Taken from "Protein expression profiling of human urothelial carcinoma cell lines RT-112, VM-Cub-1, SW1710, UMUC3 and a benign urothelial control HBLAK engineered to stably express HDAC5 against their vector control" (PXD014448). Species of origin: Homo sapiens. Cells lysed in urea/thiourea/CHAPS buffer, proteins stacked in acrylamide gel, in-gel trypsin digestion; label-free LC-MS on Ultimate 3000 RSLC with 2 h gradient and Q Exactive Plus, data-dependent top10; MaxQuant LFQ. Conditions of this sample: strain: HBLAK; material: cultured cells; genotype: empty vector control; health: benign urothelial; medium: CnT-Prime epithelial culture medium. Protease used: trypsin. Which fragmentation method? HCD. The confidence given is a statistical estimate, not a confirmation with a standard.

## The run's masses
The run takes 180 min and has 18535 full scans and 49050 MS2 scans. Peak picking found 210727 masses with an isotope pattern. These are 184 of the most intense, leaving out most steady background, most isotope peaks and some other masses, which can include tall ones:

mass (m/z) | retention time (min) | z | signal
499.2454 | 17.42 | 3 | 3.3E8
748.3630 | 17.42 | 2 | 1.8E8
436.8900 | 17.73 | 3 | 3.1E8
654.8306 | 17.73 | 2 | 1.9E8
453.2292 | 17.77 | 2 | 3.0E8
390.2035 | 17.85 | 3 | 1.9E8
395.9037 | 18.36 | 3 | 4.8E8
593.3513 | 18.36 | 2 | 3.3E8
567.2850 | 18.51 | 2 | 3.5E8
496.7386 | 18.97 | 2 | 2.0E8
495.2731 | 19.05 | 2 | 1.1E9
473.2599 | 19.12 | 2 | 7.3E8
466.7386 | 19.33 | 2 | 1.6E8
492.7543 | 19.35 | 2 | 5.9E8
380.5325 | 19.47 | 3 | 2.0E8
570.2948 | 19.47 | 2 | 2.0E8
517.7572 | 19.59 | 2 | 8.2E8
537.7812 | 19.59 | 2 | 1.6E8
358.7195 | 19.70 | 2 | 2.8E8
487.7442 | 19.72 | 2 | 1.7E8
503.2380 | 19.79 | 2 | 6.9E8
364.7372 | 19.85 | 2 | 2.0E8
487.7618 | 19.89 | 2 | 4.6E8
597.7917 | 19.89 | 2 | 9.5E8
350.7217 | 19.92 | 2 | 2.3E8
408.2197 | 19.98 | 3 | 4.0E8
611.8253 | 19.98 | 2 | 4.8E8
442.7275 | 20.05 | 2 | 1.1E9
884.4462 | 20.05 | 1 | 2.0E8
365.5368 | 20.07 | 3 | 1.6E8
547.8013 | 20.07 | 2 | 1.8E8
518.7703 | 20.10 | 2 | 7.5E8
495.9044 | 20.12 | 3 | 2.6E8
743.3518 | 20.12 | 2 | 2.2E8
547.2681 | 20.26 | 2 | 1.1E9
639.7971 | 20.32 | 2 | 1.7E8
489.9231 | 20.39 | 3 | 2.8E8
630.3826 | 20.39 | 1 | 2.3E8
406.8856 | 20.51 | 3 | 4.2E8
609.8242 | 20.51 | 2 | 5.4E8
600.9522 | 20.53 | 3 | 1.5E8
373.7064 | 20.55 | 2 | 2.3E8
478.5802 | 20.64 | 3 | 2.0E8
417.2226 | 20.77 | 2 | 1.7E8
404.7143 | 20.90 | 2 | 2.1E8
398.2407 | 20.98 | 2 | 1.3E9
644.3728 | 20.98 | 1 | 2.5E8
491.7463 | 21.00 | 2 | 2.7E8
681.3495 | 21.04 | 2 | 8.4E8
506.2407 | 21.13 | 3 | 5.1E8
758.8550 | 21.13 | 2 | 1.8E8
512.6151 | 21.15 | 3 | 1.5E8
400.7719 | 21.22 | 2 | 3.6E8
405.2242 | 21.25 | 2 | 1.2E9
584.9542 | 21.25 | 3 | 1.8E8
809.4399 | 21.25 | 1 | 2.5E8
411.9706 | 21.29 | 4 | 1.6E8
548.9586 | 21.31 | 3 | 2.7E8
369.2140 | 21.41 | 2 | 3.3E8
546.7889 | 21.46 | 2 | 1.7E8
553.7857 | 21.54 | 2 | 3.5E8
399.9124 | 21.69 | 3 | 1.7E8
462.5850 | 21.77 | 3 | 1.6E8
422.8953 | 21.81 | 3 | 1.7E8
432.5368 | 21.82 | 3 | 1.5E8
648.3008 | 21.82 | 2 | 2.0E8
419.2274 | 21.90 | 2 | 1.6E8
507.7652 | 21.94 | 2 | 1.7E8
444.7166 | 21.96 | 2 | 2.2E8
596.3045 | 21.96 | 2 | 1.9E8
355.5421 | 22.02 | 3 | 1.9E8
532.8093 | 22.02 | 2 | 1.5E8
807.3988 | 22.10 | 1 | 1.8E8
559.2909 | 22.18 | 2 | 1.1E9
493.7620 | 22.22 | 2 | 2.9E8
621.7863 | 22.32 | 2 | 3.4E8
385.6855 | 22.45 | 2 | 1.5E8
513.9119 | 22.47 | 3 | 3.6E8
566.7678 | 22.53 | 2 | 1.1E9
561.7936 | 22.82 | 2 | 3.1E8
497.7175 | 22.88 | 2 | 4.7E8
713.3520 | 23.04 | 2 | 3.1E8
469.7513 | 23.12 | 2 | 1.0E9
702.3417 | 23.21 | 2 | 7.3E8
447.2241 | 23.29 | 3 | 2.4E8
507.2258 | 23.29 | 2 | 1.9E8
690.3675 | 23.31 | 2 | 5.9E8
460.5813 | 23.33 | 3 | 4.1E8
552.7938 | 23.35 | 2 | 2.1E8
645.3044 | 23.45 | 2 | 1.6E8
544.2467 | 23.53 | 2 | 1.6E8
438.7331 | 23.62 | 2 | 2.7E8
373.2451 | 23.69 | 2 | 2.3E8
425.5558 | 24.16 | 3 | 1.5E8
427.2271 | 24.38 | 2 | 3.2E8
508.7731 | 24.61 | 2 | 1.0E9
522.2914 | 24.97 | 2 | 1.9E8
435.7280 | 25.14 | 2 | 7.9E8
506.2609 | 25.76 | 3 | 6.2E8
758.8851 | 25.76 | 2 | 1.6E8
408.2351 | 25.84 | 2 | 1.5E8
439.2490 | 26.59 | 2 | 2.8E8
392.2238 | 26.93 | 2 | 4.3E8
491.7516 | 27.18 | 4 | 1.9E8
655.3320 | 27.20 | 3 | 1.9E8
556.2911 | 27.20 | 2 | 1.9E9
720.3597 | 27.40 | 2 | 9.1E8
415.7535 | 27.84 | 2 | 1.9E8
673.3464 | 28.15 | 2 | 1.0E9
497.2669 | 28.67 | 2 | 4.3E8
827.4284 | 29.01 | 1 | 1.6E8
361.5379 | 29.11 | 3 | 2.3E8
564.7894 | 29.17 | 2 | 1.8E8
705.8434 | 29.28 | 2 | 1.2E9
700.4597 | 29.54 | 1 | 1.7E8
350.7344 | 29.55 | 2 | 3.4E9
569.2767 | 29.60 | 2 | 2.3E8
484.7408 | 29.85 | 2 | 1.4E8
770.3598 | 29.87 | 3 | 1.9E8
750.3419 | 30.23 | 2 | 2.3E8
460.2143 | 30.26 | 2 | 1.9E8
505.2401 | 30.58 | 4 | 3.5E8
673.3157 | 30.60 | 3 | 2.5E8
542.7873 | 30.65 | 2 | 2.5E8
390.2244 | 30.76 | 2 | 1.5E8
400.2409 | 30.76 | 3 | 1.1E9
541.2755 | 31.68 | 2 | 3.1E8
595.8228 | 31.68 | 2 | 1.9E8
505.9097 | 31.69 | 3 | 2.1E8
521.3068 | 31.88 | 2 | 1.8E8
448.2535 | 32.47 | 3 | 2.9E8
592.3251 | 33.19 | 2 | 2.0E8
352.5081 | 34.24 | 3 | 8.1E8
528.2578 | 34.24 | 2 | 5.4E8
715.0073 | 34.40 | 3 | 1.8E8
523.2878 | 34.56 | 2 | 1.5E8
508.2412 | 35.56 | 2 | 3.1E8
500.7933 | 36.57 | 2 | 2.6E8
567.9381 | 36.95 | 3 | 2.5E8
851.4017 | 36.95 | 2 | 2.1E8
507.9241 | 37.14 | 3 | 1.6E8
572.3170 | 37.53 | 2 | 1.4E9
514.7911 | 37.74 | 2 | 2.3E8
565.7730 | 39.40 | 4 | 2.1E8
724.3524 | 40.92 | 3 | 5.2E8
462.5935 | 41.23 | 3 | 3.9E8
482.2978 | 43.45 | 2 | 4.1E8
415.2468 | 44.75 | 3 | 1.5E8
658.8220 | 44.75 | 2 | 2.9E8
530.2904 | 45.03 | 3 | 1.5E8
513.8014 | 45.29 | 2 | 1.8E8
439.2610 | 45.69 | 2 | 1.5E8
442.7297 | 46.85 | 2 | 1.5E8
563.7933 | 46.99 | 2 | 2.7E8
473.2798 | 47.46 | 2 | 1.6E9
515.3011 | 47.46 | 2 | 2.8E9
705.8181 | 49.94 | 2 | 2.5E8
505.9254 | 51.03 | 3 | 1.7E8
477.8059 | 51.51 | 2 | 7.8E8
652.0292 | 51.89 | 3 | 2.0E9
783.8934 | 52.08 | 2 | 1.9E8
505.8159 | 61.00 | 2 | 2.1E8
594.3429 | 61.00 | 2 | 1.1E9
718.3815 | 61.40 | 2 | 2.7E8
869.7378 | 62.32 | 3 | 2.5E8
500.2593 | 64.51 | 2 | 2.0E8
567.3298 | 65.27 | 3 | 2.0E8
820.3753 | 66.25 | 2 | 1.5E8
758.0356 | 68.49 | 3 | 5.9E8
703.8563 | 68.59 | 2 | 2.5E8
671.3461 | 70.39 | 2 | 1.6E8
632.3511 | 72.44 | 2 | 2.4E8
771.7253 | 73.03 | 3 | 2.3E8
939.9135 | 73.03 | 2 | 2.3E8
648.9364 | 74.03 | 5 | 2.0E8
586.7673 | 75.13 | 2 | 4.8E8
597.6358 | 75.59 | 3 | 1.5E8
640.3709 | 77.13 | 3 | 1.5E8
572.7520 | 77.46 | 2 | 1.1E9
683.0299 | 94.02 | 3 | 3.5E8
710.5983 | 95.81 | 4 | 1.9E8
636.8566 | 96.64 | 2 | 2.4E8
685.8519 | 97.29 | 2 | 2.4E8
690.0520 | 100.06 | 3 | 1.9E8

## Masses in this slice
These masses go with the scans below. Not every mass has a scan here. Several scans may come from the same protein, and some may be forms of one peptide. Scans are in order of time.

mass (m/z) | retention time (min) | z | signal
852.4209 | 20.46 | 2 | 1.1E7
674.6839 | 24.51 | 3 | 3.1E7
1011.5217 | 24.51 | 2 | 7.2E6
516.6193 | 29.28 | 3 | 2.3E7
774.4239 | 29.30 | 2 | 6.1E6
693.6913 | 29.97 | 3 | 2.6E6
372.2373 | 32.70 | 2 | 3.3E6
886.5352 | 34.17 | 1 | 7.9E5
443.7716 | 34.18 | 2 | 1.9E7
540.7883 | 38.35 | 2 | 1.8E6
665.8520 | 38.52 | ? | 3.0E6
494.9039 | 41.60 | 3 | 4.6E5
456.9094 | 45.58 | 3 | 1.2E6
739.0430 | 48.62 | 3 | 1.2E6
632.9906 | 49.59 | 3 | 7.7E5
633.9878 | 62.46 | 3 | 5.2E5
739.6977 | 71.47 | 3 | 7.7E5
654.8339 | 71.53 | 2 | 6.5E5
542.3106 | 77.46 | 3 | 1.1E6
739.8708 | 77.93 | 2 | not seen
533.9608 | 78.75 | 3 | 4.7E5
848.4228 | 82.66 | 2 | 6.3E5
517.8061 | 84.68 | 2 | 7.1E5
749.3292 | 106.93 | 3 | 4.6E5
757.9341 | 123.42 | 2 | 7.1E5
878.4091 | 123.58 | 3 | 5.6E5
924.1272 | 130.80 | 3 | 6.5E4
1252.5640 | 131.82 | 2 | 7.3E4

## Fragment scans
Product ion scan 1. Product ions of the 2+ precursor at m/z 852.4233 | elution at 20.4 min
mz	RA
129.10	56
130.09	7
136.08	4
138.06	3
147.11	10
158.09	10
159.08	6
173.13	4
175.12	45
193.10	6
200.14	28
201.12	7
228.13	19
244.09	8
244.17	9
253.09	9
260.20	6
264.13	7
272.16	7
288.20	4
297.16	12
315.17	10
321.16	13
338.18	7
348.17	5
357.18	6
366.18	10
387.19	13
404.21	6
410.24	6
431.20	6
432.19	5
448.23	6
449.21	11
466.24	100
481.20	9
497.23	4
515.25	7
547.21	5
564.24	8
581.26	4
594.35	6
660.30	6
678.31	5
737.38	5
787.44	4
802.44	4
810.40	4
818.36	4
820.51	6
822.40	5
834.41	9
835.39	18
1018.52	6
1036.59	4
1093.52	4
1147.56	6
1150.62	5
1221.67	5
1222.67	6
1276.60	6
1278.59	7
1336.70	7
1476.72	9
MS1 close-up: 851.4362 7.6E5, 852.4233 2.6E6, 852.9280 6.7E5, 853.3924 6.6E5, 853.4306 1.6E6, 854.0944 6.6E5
Best hit: [Carbamidomethyl]-VASLEESEGNKQDLK (moderate)
Annotation: 466.24 -> y8^2; 129.10 -> a1; 200.14 -> a2; 228.13 -> b2; 297.16 -> b3-18; 315.17 -> b3; 147.11 -> y1; 1476.72 -> y13; 244.09 -> internal-QD; 201.12 -> internal-SL; 272.16 -> internal-ASL; 130.09 -> y1-17; 357.18 -> internal-QDL; 159.08 -> internal-AS; 1276.60 -> y11; 1147.56 -> y10; 1018.52 -> y9; 260.20 -> y2; 410.24 -> b4-18; 802.44 -> y7; 173.13 -> internal-SL-28

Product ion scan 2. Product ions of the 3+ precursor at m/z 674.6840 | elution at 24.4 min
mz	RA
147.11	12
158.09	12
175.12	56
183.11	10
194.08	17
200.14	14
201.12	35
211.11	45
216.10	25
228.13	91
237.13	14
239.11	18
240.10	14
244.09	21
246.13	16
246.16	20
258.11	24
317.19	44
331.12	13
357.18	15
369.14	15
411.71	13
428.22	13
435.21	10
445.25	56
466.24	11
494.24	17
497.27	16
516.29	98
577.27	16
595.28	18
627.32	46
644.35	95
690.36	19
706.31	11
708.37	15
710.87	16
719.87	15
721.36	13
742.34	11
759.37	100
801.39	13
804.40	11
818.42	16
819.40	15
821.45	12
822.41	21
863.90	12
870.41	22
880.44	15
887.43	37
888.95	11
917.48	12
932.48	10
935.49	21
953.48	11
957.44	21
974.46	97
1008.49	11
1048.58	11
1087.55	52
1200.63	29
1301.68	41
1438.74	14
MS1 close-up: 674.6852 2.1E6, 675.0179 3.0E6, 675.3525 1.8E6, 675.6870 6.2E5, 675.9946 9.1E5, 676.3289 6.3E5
Best hit: VQEQVHTLLSQDQAQAAR (very high)
Annotation: 759.37 -> y7; 516.29 -> y5; 974.46 -> y9; 644.35 -> y6; 228.13 -> b2; 175.12 -> y1; 445.25 -> y4; 1087.55 -> y10; 627.32 -> y6-17; 211.11 -> b2-17; 317.19 -> y3; 1301.68 -> y12; 887.43 -> y8; 201.12 -> internal-LS; 1200.63 -> y11; 216.10 -> internal-SQ; 258.11 -> internal-QE; 870.41 -> y8-17; 822.41 -> b7; 957.44 -> y9-17; 244.09 -> internal-QD; 935.49 -> b8; 246.16 -> y2; 239.11 -> internal-HT; 494.24 -> internal-EQVH; 710.87 -> y13-18^2; 719.87 -> y13^2; 880.44 -> b16-17^2; 357.18 -> b3; 237.13 -> internal-VH; 1438.74 -> y13; 240.10 -> internal-QE-18; 200.14 -> a2; 428.22 -> y4-17; 331.12 -> internal-SQD; 721.36 -> b6; 411.71 -> b7^2; 917.48 -> b8-18; 158.09 -> y1-17; 1048.58 -> b9; 953.48 -> y17-17^2; 804.40 -> b7-18; 888.95 -> b16^2; 742.34 -> y7-17; 466.24 -> internal-QVHT; 183.11 -> internal-LS-18; 435.21 -> y8-18^2

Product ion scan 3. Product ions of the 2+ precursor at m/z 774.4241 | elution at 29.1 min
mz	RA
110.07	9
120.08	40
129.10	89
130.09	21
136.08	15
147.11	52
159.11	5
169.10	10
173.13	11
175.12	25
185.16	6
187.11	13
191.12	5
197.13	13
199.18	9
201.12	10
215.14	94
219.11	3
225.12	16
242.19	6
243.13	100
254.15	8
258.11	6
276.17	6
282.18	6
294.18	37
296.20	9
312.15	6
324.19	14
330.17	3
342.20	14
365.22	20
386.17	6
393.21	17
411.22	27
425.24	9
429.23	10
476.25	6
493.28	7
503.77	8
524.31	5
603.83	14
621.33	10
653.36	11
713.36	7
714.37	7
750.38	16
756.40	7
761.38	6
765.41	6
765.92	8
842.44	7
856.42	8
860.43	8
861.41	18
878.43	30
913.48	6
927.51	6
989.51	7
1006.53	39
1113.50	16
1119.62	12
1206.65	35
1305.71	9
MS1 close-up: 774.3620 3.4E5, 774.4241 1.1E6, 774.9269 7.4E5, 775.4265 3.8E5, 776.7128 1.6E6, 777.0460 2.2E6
Best hit: ELVSLKQEQQAFK (very high)
Annotation: 243.13 -> b2; 215.14 -> a2; 129.10 -> y1-18; 147.11 -> y1; 120.08 -> Imm-F; 1006.53 -> y8; 294.18 -> y2; 1206.65 -> y10; 878.43 -> y7; 411.22 -> b4-18; 130.09 -> y1-17; 365.22 -> y3; 861.41 -> y7-17; 225.12 -> b2-18; 750.38 -> y6; 324.19 -> b3-18; 342.20 -> b3; 603.83 -> y10^2; 187.11 -> internal-VS; 1119.62 -> y9; 173.13 -> internal-SL-28; 653.36 -> y11^2; 169.10 -> internal-VS-18; 201.12 -> internal-SL; 429.23 -> b4; 621.33 -> y5; 1305.71 -> y11; 860.43 -> y7-18; 765.92 -> p-17^2; 503.77 -> y8^2; 493.28 -> y4; 989.51 -> y8-17; 765.41 -> p-18^2; 927.51 -> b8; 276.17 -> y2-18; 242.19 -> internal-LK; 258.11 -> internal-QE; 476.25 -> y4-17; 386.17 -> internal-QEQ; 191.12 -> internal-AF-28; 524.31 -> b5-18; 159.11 -> internal-VS-28; 219.11 -> internal-AF

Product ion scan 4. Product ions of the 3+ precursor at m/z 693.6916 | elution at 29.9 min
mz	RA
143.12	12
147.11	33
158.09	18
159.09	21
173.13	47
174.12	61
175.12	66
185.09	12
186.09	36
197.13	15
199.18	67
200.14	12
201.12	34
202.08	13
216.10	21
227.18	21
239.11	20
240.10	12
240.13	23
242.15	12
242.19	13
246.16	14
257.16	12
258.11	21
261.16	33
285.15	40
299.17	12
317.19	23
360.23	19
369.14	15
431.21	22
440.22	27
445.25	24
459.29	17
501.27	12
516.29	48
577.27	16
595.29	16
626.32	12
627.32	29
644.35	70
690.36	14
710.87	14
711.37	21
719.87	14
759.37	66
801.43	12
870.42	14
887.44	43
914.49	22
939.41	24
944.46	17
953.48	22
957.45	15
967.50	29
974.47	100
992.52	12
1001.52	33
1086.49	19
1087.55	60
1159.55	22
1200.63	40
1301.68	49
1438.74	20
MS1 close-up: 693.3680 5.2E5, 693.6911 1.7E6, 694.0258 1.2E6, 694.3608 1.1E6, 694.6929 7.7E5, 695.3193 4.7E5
Relative to scan 2, the neutral mass is about 57.02 Da heavier. Shared peaks include scan 2's y7, y8, y9, y10, y11, y12, y13 and y13^2. Shifted by that mass, divided by the ion's charge: that scan's b2 to 285.15, b7^2 to 440.22, b8 to 992.52.
Best hit: [Carbamidomethyl]-VQEQVHTLLSQDQAQAAR (moderate)
Annotation: 974.47 -> y9; 644.35 -> y6; 199.18 -> internal-LL-28; 175.12 -> y1; 759.37 -> y7; 1087.55 -> y10; 1301.68 -> y12; 516.29 -> y5; 173.13 -> internal-LS-28; 887.44 -> y8; 1200.63 -> y11; 285.15 -> b2; 201.12 -> internal-LS; 627.32 -> y6-17; 440.22 -> b7^2; 445.25 -> y4; 317.19 -> y3; 431.21 -> b7-18^2; 953.48 -> y17-17^2; 216.10 -> internal-SQ; 227.18 -> internal-LL; 711.37 -> y13-17^2; 258.11 -> internal-QE; 239.11 -> internal-HT; 1438.74 -> y13; 158.09 -> y1-17; 944.46 -> b17-17^2; 957.45 -> y9-17; 719.87 -> y13^2; 246.16 -> y2; 710.87 -> y13-18^2; 870.42 -> y8-17; 240.10 -> internal-QE-18; 992.52 -> b8; 257.16 -> a2

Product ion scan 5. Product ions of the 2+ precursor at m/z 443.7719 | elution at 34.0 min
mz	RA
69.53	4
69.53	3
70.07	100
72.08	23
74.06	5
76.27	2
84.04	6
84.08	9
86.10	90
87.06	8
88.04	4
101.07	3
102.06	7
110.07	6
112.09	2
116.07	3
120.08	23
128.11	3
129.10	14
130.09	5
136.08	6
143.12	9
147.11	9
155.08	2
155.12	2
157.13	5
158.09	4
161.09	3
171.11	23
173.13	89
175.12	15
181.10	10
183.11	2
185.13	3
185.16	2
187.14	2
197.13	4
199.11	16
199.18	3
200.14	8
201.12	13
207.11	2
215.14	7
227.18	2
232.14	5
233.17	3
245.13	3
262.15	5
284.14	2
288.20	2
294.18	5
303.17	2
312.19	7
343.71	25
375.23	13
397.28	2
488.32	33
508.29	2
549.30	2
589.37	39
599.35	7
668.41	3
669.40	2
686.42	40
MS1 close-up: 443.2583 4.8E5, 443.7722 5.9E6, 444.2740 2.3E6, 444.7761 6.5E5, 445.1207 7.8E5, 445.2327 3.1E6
Best hit: SIPTLISR (very high)
Annotation: 70.07 -> Imm-P; 86.10 -> Imm-L/I; 173.13 -> a2; 686.42 -> y6; 589.37 -> y5; 488.32 -> y4; 343.71 -> y6^2; 171.11 -> internal-PT-28; 199.11 -> internal-PT; 175.12 -> y1; 201.12 -> b2; 375.23 -> y3; 181.10 -> internal-PT-18; 215.14 -> internal-TL; 312.19 -> internal-IPT; 262.15 -> y2; 74.06 -> Imm-T; 294.18 -> internal-IPT-18; 197.13 -> internal-TL-18; 158.09 -> y1-17; 199.18 -> internal-LI-28; 245.13 -> y2-17; 668.41 -> y6-18; 183.11 -> b2-18; 227.18 -> internal-LI; 112.09 -> Imm-R-17; 187.14 -> internal-TL-28

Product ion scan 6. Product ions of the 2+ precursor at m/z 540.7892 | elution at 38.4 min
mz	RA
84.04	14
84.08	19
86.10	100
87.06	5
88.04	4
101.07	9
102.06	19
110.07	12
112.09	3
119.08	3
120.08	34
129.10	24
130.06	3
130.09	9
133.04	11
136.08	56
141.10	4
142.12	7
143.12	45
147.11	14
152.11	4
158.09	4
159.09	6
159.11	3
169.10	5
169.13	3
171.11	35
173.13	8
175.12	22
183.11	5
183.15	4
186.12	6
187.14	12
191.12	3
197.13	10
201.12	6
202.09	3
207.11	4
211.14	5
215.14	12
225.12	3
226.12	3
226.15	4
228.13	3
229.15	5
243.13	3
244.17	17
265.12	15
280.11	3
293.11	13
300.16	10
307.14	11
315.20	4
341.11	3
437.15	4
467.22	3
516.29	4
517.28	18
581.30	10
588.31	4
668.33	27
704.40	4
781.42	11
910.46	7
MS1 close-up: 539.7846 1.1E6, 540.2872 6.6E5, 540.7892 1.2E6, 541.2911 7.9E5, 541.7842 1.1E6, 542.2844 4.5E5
Best hit: GLEISGTFTR (very high)
Annotation: 86.10 -> Imm-L/I; 143.12 -> a2; 171.11 -> b2; 120.08 -> Imm-F; 668.33 -> y6; 175.12 -> y1; 102.06 -> Imm-E; 84.04 -> Imm-E-18; 215.14 -> internal-LE-28; 781.42 -> y7; 581.30 -> y5; 300.16 -> b3; 173.13 -> internal-IS-28; 910.46 -> y8; 201.12 -> internal-IS; 183.11 -> internal-IS-18; 158.09 -> y1-17; 243.13 -> internal-LE; 112.09 -> Imm-R-17; 225.12 -> internal-LE-18

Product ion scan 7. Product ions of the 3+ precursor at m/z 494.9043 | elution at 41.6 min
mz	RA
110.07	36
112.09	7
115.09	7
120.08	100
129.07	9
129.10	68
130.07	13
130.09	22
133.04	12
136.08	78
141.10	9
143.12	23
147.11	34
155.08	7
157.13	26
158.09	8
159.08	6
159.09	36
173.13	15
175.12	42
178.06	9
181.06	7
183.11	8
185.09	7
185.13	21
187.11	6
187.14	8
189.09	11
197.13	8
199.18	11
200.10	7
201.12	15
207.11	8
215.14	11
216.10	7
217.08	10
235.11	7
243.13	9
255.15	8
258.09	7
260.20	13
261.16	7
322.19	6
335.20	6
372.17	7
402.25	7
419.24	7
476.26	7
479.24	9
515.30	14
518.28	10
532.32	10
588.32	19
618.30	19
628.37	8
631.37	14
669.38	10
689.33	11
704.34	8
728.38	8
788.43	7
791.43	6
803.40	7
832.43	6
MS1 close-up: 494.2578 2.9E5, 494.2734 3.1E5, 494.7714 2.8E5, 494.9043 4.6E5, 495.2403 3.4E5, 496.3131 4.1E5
Best hit: C[Carbamidomethyl]QSGFAYHLFPR (high)
Annotation: 120.08 -> Imm-F; 136.08 -> Imm-Y; 175.12 -> y1; 110.07 -> Imm-H; 515.30 -> y4-17; 133.04 -> a1; 669.38 -> y5; 532.32 -> y4; 158.09 -> y1-17; 255.15 -> y2-17; 419.24 -> y3; 112.09 -> Imm-R-17; 335.20 -> y5^2; 832.43 -> y6

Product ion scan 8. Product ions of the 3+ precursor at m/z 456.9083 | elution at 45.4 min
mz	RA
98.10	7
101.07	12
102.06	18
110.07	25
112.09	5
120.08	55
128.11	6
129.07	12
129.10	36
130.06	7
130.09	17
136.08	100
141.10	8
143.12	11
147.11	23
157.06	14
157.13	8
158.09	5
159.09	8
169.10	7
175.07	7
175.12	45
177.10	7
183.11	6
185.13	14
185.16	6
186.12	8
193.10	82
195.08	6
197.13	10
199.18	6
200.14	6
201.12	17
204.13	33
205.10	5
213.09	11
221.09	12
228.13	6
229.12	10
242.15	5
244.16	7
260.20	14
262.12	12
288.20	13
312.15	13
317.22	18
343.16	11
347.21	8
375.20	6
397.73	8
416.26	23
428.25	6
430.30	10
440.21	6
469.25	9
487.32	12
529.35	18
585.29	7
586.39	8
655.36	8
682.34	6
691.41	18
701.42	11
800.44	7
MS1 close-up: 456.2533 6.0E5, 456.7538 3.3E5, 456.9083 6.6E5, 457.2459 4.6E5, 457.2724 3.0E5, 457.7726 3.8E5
Best hit: VPDVQDGELQLR (high)
Annotation: 175.12 -> y1; 416.26 -> y3; 102.06 -> Imm-E; 529.35 -> y4; 312.15 -> b3; 288.20 -> y2; 101.07 -> Imm-Q; 197.13 -> b2; 158.09 -> y1-17; 112.09 -> Imm-R-17

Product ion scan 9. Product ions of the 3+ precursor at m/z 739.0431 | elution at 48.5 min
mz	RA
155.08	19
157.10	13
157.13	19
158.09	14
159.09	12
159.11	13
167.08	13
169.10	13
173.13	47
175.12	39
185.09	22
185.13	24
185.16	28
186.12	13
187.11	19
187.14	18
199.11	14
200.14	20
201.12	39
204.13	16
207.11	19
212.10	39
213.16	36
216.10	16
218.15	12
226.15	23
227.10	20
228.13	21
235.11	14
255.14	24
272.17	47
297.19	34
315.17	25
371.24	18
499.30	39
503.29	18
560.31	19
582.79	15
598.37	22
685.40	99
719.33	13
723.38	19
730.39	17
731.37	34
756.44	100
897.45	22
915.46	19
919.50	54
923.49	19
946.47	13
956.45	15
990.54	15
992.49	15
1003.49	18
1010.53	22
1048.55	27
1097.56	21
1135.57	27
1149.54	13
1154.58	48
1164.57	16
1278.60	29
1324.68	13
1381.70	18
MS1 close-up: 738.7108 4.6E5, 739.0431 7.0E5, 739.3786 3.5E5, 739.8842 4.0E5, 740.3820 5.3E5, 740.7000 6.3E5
Best hit: QPAPKPEPSFSEYASVQVPR picked at isotope +1 (moderate) or Q[Deamidated]PAPKPEPSFSEYASVQVPR (very low)
Annotation for the leading candidate: 756.44 -> y7; 685.40 -> y6; 919.50 -> y8; 272.17 -> y2; 175.12 -> y1; 499.30 -> y4; 731.37 -> b7-17; 297.19 -> internal-APK; 1278.60 -> b12-17; 1048.55 -> y9; 1135.57 -> y10; 315.17 -> internal-SVQ; 255.14 -> y2-17; 226.15 -> internal-PK; 598.37 -> y5; 185.09 -> internal-PS; 228.13 -> internal-VQ; 227.10 -> internal-PE; 200.14 -> internal-VQ-28; 187.11 -> internal-SV; 915.46 -> b9-17; 207.11 -> internal-SF-28; 371.24 -> y3; 730.39 -> b7-18; 199.11 -> internal-PE-28; 235.11 -> internal-SF; 158.09 -> y1-17; 169.10 -> internal-PA; 159.11 -> internal-SV-28; 186.12 -> y3^2; 167.08 -> internal-PS-18; 157.10 -> internal-PS-28

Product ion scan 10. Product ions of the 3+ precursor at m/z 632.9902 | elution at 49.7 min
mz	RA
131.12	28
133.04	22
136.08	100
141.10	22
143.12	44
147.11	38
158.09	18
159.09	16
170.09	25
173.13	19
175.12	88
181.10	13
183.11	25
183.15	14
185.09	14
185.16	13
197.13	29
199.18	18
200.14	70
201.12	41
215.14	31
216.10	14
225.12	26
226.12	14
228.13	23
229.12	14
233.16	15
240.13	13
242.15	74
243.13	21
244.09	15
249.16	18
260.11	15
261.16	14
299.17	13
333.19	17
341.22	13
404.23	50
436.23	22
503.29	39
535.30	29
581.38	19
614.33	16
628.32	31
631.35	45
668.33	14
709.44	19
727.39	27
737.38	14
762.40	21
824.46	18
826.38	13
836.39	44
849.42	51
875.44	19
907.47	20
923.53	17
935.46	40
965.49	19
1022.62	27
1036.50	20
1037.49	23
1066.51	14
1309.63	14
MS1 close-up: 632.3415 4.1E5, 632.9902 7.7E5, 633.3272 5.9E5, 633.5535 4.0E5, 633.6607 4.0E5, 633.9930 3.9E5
Best hit: [Carbamidomethyl]-LQHVEDGVLSMQVASAR (low) or LQH[Carbamidomethyl]VEDGVLSMQVASAR (very low)
Annotation for the leading candidate: 175.12 -> y1; 849.42 -> y8; 404.23 -> y4; 631.35 -> y6; 836.39 -> b7; 143.12 -> a1; 935.46 -> b8; 503.29 -> y5; 535.30 -> b4; 436.23 -> b3; 762.40 -> y7; 907.47 -> a8; 158.09 -> y1-17; 333.19 -> y3; 614.33 -> y6-17; 299.17 -> b2

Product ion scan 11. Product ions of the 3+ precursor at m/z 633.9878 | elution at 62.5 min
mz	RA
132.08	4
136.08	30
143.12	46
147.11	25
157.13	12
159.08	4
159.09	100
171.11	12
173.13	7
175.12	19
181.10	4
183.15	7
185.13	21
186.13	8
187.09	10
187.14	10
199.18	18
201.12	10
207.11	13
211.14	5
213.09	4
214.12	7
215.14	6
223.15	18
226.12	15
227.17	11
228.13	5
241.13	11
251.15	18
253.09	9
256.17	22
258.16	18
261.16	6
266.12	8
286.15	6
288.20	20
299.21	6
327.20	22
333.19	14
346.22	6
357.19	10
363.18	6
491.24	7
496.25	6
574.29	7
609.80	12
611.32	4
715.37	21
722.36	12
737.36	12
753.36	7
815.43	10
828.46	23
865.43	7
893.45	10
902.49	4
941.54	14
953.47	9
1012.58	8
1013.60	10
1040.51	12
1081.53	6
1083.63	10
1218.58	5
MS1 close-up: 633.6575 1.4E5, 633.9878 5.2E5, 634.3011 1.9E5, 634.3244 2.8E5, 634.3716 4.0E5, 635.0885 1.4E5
Best hit: GLWVPQHQSIQEYWK picked at isotope +1 (high)
Annotation: 159.09 -> Imm-W; 143.12 -> a2; 136.08 -> Imm-Y; 147.11 -> y1; 333.19 -> y2; 722.36 -> y11^2; 171.11 -> b2; 609.80 -> y9^2; 357.19 -> b3; 953.47 -> y7; 753.36 -> y5; 491.24 -> internal-PQHQ; 496.25 -> y3; 1081.53 -> y8; 363.18 -> internal-PQH; 1218.58 -> y9

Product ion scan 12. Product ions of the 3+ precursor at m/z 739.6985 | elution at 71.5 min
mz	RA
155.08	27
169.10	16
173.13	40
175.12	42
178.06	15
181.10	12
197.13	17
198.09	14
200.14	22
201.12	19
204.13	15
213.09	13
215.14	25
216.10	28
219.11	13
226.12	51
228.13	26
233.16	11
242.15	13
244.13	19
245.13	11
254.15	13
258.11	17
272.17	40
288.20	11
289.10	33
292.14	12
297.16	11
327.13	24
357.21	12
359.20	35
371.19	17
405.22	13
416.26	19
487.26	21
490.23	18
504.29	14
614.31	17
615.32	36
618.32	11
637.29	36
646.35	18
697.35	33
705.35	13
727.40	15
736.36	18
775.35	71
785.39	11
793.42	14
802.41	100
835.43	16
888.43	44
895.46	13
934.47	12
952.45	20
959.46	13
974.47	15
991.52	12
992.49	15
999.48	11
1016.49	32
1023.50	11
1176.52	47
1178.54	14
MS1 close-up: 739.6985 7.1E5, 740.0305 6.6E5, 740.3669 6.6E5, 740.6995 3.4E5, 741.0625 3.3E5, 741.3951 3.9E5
Best hit: ATALQEISQVC[Carbamidomethyl]QLC[Carbamidomethyl]QQSPR (very high)
Annotation: 775.35 -> y6; 226.12 -> b3-18; 1176.52 -> y9; 888.43 -> y7; 175.12 -> y1; 272.17 -> y2; 615.32 -> y5; 359.20 -> y3; 1016.49 -> y8; 155.08 -> b2-18; 487.26 -> y4; 244.13 -> b3; 614.31 -> b6; 371.19 -> internal-LQE; 727.40 -> b7; 357.21 -> b4; 999.48 -> y8-17

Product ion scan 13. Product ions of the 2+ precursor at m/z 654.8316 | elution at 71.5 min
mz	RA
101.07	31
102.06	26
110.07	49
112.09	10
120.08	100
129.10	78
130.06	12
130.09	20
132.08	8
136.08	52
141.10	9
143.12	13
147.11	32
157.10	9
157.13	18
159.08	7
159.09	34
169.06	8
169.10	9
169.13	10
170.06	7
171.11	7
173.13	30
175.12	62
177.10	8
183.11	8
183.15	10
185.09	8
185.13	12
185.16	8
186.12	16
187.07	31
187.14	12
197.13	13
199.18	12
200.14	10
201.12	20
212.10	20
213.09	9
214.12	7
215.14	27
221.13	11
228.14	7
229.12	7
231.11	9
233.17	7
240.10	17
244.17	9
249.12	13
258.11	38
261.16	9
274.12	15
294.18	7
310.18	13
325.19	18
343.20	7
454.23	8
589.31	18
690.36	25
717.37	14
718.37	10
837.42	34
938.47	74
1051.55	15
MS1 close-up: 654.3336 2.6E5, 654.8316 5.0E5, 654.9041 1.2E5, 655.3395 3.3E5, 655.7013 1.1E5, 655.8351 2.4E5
Best hit: EGAITFTWVER (very high)
Annotation: 120.08 -> Imm-F; 938.47 -> y7; 175.12 -> y1; 258.11 -> b3; 837.42 -> y6; 159.09 -> Imm-W; 187.07 -> b2; 102.06 -> a1; 690.36 -> y5; 589.31 -> y4; 240.10 -> b3-18; 1051.55 -> y8; 112.09 -> Imm-R-17; 169.06 -> b2-18; 454.23 -> b5-18; 343.20 -> internal-GAIT; 159.08 -> a2

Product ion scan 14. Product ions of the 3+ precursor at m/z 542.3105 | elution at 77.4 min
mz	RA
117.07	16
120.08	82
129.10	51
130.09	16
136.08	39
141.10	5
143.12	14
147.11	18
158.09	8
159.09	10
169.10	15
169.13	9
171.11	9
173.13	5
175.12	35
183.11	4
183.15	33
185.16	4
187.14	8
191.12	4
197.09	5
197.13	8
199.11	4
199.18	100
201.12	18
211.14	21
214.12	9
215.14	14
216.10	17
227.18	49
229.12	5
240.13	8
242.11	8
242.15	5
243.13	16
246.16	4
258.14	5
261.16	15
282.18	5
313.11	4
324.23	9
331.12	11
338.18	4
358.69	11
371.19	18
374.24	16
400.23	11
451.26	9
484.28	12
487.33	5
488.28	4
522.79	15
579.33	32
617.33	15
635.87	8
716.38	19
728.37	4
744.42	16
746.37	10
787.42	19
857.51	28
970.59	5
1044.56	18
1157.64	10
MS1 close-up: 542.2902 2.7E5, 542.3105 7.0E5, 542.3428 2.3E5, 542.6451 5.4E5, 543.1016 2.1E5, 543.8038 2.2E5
Best hit: [Carbamidomethyl]-SPILLGSLAHQIYR (moderate)
Annotation: 136.08 -> Imm-Y; 175.12 -> y1; 579.33 -> y4; 787.42 -> y6; 716.38 -> y5; 1044.56 -> y9; 117.07 -> a1; 522.79 -> y9^2; 358.69 -> y5^2; 1157.64 -> y10; 214.12 -> a2; 451.26 -> y3; 324.23 -> internal-PIL; 635.87 -> y11^2; 158.09 -> y1-17; 242.11 -> b2; 240.13 -> internal-LGS-18; 258.14 -> internal-LGS; 338.18 -> y2

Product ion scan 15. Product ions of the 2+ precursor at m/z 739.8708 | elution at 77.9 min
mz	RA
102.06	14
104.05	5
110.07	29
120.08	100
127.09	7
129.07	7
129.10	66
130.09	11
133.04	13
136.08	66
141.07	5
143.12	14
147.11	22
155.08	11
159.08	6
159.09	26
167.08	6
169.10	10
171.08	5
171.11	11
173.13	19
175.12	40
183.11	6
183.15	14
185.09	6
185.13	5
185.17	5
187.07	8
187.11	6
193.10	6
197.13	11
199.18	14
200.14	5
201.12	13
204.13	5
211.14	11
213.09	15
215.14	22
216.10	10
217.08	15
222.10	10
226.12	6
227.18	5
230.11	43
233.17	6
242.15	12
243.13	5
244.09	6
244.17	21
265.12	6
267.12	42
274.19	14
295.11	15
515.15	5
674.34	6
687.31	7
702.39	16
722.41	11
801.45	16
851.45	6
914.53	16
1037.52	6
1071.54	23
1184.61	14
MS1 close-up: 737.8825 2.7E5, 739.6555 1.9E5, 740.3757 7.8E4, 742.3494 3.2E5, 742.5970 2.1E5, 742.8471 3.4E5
Best hit: MYLGYEYVTAIR (moderate)
Annotation: 136.08 -> Imm-Y; 267.12 -> a2; 175.12 -> y1; 1071.54 -> y9; 295.11 -> b2; 1184.61 -> y10; 102.06 -> Imm-E; 722.41 -> y6; 851.45 -> y7; 674.34 -> y11^2; 104.05 -> Imm-M

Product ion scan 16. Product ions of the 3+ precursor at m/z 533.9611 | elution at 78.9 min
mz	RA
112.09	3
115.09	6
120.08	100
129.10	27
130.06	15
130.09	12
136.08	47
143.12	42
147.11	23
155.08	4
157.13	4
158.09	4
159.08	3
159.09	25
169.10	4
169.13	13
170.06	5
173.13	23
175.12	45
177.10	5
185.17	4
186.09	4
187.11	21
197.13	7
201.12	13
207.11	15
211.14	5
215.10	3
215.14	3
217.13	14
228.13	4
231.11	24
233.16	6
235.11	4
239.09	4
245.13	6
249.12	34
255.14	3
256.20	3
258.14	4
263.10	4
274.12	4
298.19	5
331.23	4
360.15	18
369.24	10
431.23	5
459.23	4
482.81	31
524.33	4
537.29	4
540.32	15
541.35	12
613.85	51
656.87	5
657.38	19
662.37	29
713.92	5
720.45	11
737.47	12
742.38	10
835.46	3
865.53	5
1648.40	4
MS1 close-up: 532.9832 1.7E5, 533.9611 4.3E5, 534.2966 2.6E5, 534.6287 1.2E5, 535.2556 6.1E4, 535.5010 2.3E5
Best hit: EFPFDVQPVPLRR (very high)
Annotation: 120.08 -> Imm-F; 613.85 -> y10^2; 175.12 -> y1; 249.12 -> a2; 482.81 -> y8^2; 662.37 -> y11^2; 187.11 -> internal-DV-28; 360.15 -> internal-PFD; 540.32 -> y9^2; 217.13 -> internal-FP-28; 169.13 -> internal-PV-28; 737.47 -> y6; 541.35 -> y4; 720.45 -> y6-17; 369.24 -> y6^2; 197.13 -> internal-PV; 245.13 -> internal-FP; 865.53 -> y7; 211.14 -> internal-PL; 158.09 -> y1-17; 228.13 -> internal-VQ; 263.10 -> internal-FD; 235.11 -> internal-FD-28; 524.33 -> y4-17; 215.10 -> internal-DV; 112.09 -> Imm-R-17

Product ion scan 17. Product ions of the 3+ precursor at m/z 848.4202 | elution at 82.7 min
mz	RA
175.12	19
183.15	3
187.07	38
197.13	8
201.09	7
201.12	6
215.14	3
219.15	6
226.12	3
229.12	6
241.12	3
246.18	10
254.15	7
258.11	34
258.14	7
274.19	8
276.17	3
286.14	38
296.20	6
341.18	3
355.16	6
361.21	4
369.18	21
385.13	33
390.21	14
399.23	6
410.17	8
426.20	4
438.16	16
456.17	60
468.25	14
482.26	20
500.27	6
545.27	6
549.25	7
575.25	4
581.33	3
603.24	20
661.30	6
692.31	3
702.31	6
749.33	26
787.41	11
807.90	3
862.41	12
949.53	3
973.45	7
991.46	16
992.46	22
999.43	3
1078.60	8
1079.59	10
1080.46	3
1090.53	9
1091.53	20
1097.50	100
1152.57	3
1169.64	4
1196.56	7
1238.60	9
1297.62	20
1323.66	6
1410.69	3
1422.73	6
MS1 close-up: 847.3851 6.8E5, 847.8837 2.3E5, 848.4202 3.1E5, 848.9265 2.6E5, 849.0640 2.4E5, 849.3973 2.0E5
Best hit: SLGELYFLPRFYGHPC[Carbamidomethyl]PFEGR picked at isotope +1 (very low)
Annotation: 369.18 -> b4-18; 482.26 -> b5-18; 1091.53 -> b18^2; 175.12 -> y1; 258.14 -> b3; 201.12 -> b2; 500.27 -> b5; 999.43 -> y8

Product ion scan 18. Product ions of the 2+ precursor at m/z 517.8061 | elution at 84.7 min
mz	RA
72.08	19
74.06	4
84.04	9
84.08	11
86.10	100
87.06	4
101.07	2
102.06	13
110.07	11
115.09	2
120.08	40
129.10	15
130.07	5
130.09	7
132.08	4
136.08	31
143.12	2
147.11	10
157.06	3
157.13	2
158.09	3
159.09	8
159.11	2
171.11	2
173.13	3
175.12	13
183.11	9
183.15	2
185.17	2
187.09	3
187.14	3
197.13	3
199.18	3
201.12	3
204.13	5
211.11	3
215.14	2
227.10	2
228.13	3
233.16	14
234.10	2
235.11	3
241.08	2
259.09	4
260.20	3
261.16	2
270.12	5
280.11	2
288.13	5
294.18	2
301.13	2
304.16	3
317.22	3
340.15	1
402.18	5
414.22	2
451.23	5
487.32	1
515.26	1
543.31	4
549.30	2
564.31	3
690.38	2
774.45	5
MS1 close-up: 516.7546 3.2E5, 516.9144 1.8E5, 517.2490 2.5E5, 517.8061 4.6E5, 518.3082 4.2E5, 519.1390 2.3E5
Best hit: LFTWNILK (high)
Annotation: 86.10 -> Imm-L/I; 120.08 -> Imm-F; 129.10 -> y1-18; 233.16 -> a2; 84.08 -> Imm-K-17; 147.11 -> y1; 159.09 -> Imm-W; 130.09 -> y1-17; 288.13 -> internal-TW; 270.12 -> internal-TW-18; 774.45 -> y6; 402.18 -> internal-TWN; 87.06 -> Imm-N; 74.06 -> Imm-T; 260.20 -> y2; 228.13 -> internal-NI; 301.13 -> internal-WN; 261.16 -> b2; 515.26 -> internal-TWNI; 487.32 -> y4

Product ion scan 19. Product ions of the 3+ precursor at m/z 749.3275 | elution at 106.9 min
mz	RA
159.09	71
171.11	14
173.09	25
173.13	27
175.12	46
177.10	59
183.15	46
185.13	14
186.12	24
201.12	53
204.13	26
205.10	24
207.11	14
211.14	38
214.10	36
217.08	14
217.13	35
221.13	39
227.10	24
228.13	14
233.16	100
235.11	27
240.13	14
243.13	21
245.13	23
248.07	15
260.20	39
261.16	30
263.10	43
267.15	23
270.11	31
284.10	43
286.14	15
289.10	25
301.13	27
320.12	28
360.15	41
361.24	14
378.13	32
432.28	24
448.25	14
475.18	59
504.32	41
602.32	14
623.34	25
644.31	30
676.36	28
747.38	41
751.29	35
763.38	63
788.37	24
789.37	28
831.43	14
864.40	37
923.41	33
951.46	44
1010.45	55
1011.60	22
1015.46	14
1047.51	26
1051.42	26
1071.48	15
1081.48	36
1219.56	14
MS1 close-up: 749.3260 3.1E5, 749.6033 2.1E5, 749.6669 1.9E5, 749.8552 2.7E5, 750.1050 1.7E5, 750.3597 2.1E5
Best hit: WNPFDDFEIASC[Carbamidomethyl]SEDATIK picked at isotope +1 (very high)
Annotation: 159.09 -> Imm-W; 763.38 -> y7; 1010.45 -> y9; 284.10 -> b2-17; 360.15 -> internal-PFD; 260.20 -> y2; 1081.48 -> y10; 751.29 -> internal-PFDDFE; 923.41 -> y8; 378.13 -> internal-FDD; 676.36 -> y6; 301.13 -> b2; 1051.42 -> b8; 432.28 -> y4; 361.24 -> y3

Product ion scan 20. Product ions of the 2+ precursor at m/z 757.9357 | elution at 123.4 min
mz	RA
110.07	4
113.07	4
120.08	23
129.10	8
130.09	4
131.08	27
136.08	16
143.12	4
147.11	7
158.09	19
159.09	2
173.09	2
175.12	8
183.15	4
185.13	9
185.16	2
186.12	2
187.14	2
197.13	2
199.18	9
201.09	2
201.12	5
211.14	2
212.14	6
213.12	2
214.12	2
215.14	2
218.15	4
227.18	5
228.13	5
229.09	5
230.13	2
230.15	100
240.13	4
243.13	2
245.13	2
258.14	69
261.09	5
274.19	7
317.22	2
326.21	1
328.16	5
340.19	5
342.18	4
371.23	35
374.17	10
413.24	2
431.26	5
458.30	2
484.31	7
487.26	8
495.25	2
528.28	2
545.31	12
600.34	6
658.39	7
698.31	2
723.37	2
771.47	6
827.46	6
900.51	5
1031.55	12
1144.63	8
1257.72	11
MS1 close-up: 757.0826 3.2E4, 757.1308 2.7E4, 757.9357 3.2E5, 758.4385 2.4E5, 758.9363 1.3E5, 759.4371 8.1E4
Best hit: [Carbamidomethyl]-TVLIMELINNVAK (moderate)
Annotation: 230.15 -> a2; 258.14 -> b2; 371.23 -> b3; 131.08 -> a1; 545.31 -> y5; 1031.55 -> y9; 1257.72 -> y11; 374.17 -> internal-IME; 199.18 -> internal-LI-28; 129.10 -> y1-18; 1144.63 -> y10; 487.26 -> internal-LIME; 658.39 -> y6; 484.31 -> b4; 147.11 -> y1; 771.47 -> y7; 227.18 -> internal-LI; 201.12 -> y2-17; 900.51 -> y8; 431.26 -> y4; 228.13 -> internal-IN; 328.16 -> internal-NNV; 229.09 -> internal-NN; 261.09 -> internal-ME; 218.15 -> y2; 130.09 -> y1-17; 342.18 -> internal-INN; 240.13 -> b2-18; 317.22 -> y3; 528.28 -> y5-17; 245.13 -> internal-IM; 243.13 -> internal-EL; 214.12 -> internal-NV; 186.12 -> internal-NV-28; 215.14 -> internal-EL-28

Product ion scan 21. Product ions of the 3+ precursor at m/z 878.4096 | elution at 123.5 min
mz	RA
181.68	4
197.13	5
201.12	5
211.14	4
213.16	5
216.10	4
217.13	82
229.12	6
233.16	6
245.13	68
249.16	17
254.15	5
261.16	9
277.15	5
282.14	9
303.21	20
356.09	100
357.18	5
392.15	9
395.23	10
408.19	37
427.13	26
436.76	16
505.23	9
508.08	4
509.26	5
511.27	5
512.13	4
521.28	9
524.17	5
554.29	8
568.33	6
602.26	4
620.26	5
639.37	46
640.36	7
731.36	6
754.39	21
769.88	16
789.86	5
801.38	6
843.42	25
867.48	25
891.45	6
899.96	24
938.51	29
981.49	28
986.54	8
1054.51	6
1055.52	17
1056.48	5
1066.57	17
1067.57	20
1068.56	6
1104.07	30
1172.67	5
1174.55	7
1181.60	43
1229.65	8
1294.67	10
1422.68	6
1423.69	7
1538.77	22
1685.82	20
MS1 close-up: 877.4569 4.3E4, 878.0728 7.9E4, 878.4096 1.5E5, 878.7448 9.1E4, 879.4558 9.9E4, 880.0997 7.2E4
Best hit: no confident match

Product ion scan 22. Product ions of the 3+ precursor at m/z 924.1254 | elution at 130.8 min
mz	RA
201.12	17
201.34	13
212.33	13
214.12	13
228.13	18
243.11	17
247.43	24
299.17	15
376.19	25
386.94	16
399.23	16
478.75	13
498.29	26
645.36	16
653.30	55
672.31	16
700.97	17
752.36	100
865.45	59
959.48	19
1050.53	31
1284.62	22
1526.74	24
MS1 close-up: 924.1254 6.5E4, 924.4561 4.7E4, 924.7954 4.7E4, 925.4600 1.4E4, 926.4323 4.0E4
Best hit: TPTVVFWQWVNQSFNAIVNYSNR (high)
Annotation: 752.36 -> y6; 865.45 -> y7; 653.30 -> y5; 1050.53 -> y9; 498.29 -> b5; 376.19 -> y3; 1526.74 -> y13; 1284.62 -> y11; 959.48 -> b8; 243.11 -> internal-NQ; 201.12 -> internal-TV; 645.36 -> b6; 399.23 -> b4; 299.17 -> internal-NAI; 214.12 -> internal-VN

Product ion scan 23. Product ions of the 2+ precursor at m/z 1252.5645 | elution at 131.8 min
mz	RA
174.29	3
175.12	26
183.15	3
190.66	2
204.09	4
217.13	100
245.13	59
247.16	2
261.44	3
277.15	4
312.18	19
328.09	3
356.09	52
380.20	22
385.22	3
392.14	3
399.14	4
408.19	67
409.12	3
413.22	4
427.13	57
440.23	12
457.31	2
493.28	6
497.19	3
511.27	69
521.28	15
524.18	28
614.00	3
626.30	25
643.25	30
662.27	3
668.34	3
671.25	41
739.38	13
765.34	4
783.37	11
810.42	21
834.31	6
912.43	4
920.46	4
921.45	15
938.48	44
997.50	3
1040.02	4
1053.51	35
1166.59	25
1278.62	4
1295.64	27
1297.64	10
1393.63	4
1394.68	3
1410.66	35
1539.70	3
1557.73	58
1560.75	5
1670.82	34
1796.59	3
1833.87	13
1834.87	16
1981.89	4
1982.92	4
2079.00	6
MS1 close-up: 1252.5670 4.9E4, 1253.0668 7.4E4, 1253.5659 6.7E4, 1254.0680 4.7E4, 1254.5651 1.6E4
Best hit: C[Pyro-carbamidomethyl]DPAPFYLFDEIDQALDAQHR (moderate)
Annotation: 217.13 -> internal-PF-28; 511.27 -> y4; 408.19 -> internal-PFY; 245.13 -> internal-PF; 1557.73 -> y13; 427.13 -> b4; 356.09 -> b3; 938.48 -> y8; 671.25 -> b6; 1053.51 -> y9; 1410.66 -> y12; 1670.82 -> y14; 643.25 -> a6; 524.18 -> b5; 1295.64 -> y11; 175.12 -> y1; 626.30 -> y5; 1166.59 -> y10; 810.42 -> y7; 312.18 -> y2; 1834.87 -> y15 13C; 921.45 -> y8-17; 521.28 -> internal-PFYL; 1833.87 -> y15; 739.38 -> y6; 440.23 -> y3; 783.37 -> internal-PFYLFD; 834.31 -> b7; 920.46 -> y8-18; 413.22 -> internal-PAPF; 1393.63 -> y12-17; 277.15 -> internal-YL; 409.12 -> b4-18; 668.34 -> internal-PFYLF; 328.09 -> a3; 392.14 -> internal-FDE

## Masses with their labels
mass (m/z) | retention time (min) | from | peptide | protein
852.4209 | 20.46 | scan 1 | [Carbamidomethyl]-VASLEESEGNKQDLK (uncertain) | CKAP4, if the peptide is right
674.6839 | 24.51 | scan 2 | VQEQVHTLLSQDQAQAAR | CKAP4
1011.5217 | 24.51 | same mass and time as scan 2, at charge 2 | VQEQVHTLLSQDQAQAAR | CKAP4
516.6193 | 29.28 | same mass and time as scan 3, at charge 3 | ELVSLKQEQQAFK | CKAP4
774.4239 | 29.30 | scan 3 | ELVSLKQEQQAFK | CKAP4
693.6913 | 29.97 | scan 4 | [Carbamidomethyl]-VQEQVHTLLSQDQAQAAR (uncertain) | CKAP4, if the peptide is right
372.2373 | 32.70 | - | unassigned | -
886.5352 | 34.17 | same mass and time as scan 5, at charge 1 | SIPTLISR | RCC1
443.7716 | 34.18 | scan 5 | SIPTLISR | RCC1
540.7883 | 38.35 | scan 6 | GLEISGTFTR | AP1B1
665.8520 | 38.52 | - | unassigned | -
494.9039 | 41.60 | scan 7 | C[Carbamidomethyl]QSGFAYHLFPR | DHX30
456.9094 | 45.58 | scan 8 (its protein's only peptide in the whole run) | VPDVQDGELQLR | PLEC (rests on one peptide)
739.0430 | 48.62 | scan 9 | QPAPKPEPSFSEYASVQVPR picked at isotope +1 (uncertain) | SIRPA
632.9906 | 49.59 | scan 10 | [Carbamidomethyl]-LQHVEDGVLSMQVASAR (only a guess) | CKAP4, if the peptide is right
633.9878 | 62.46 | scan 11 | GLWVPQHQSIQEYWK picked at isotope +1 | MICU2
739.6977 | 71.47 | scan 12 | ATALQEISQVC[Carbamidomethyl]QLC[Carbamidomethyl]QQSPR | MAU2
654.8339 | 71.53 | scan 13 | EGAITFTWVER | STAT1
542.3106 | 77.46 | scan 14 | [Carbamidomethyl]-SPILLGSLAHQIYR (uncertain) | HIBADH, if the peptide is right
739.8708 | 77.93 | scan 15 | MYLGYEYVTAIR (uncertain) | TF, if the peptide is right
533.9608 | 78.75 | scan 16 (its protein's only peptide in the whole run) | EFPFDVQPVPLRR | AIDA (rests on one peptide)
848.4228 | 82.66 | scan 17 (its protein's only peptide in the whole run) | SLGELYFLPRFYGHPC[Carbamidomethyl]PFEGR picked at isotope +1 (only a guess) | MARS2, if the peptide is right (rests on one peptide)
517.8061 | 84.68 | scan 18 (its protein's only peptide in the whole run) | LFTWNILK | SLC35F2 (rests on one peptide)
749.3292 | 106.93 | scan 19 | WNPFDDFEIASC[Carbamidomethyl]SEDATIK picked at isotope +1 | CORO2A
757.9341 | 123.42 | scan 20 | [Carbamidomethyl]-TVLIMELINNVAK (uncertain) | ATP5F1B, if the peptide is right
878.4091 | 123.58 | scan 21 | unassigned | -
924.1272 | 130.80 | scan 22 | TPTVVFWQWVNQSFNAIVNYSNR | SFXN3
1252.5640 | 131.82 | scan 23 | C[Pyro-carbamidomethyl]DPAPFYLFDEIDQALDAQHR (uncertain) | SMC3, if the peptide is right

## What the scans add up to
- Scans 2 and 3: 2 peptides of Cytoskeleton-associated protein 4 (CKAP4, Q07065). These scans cover residues 327-339 and 506-523 of its 602 residues. Scans 1, 4 and 10 may belong here too.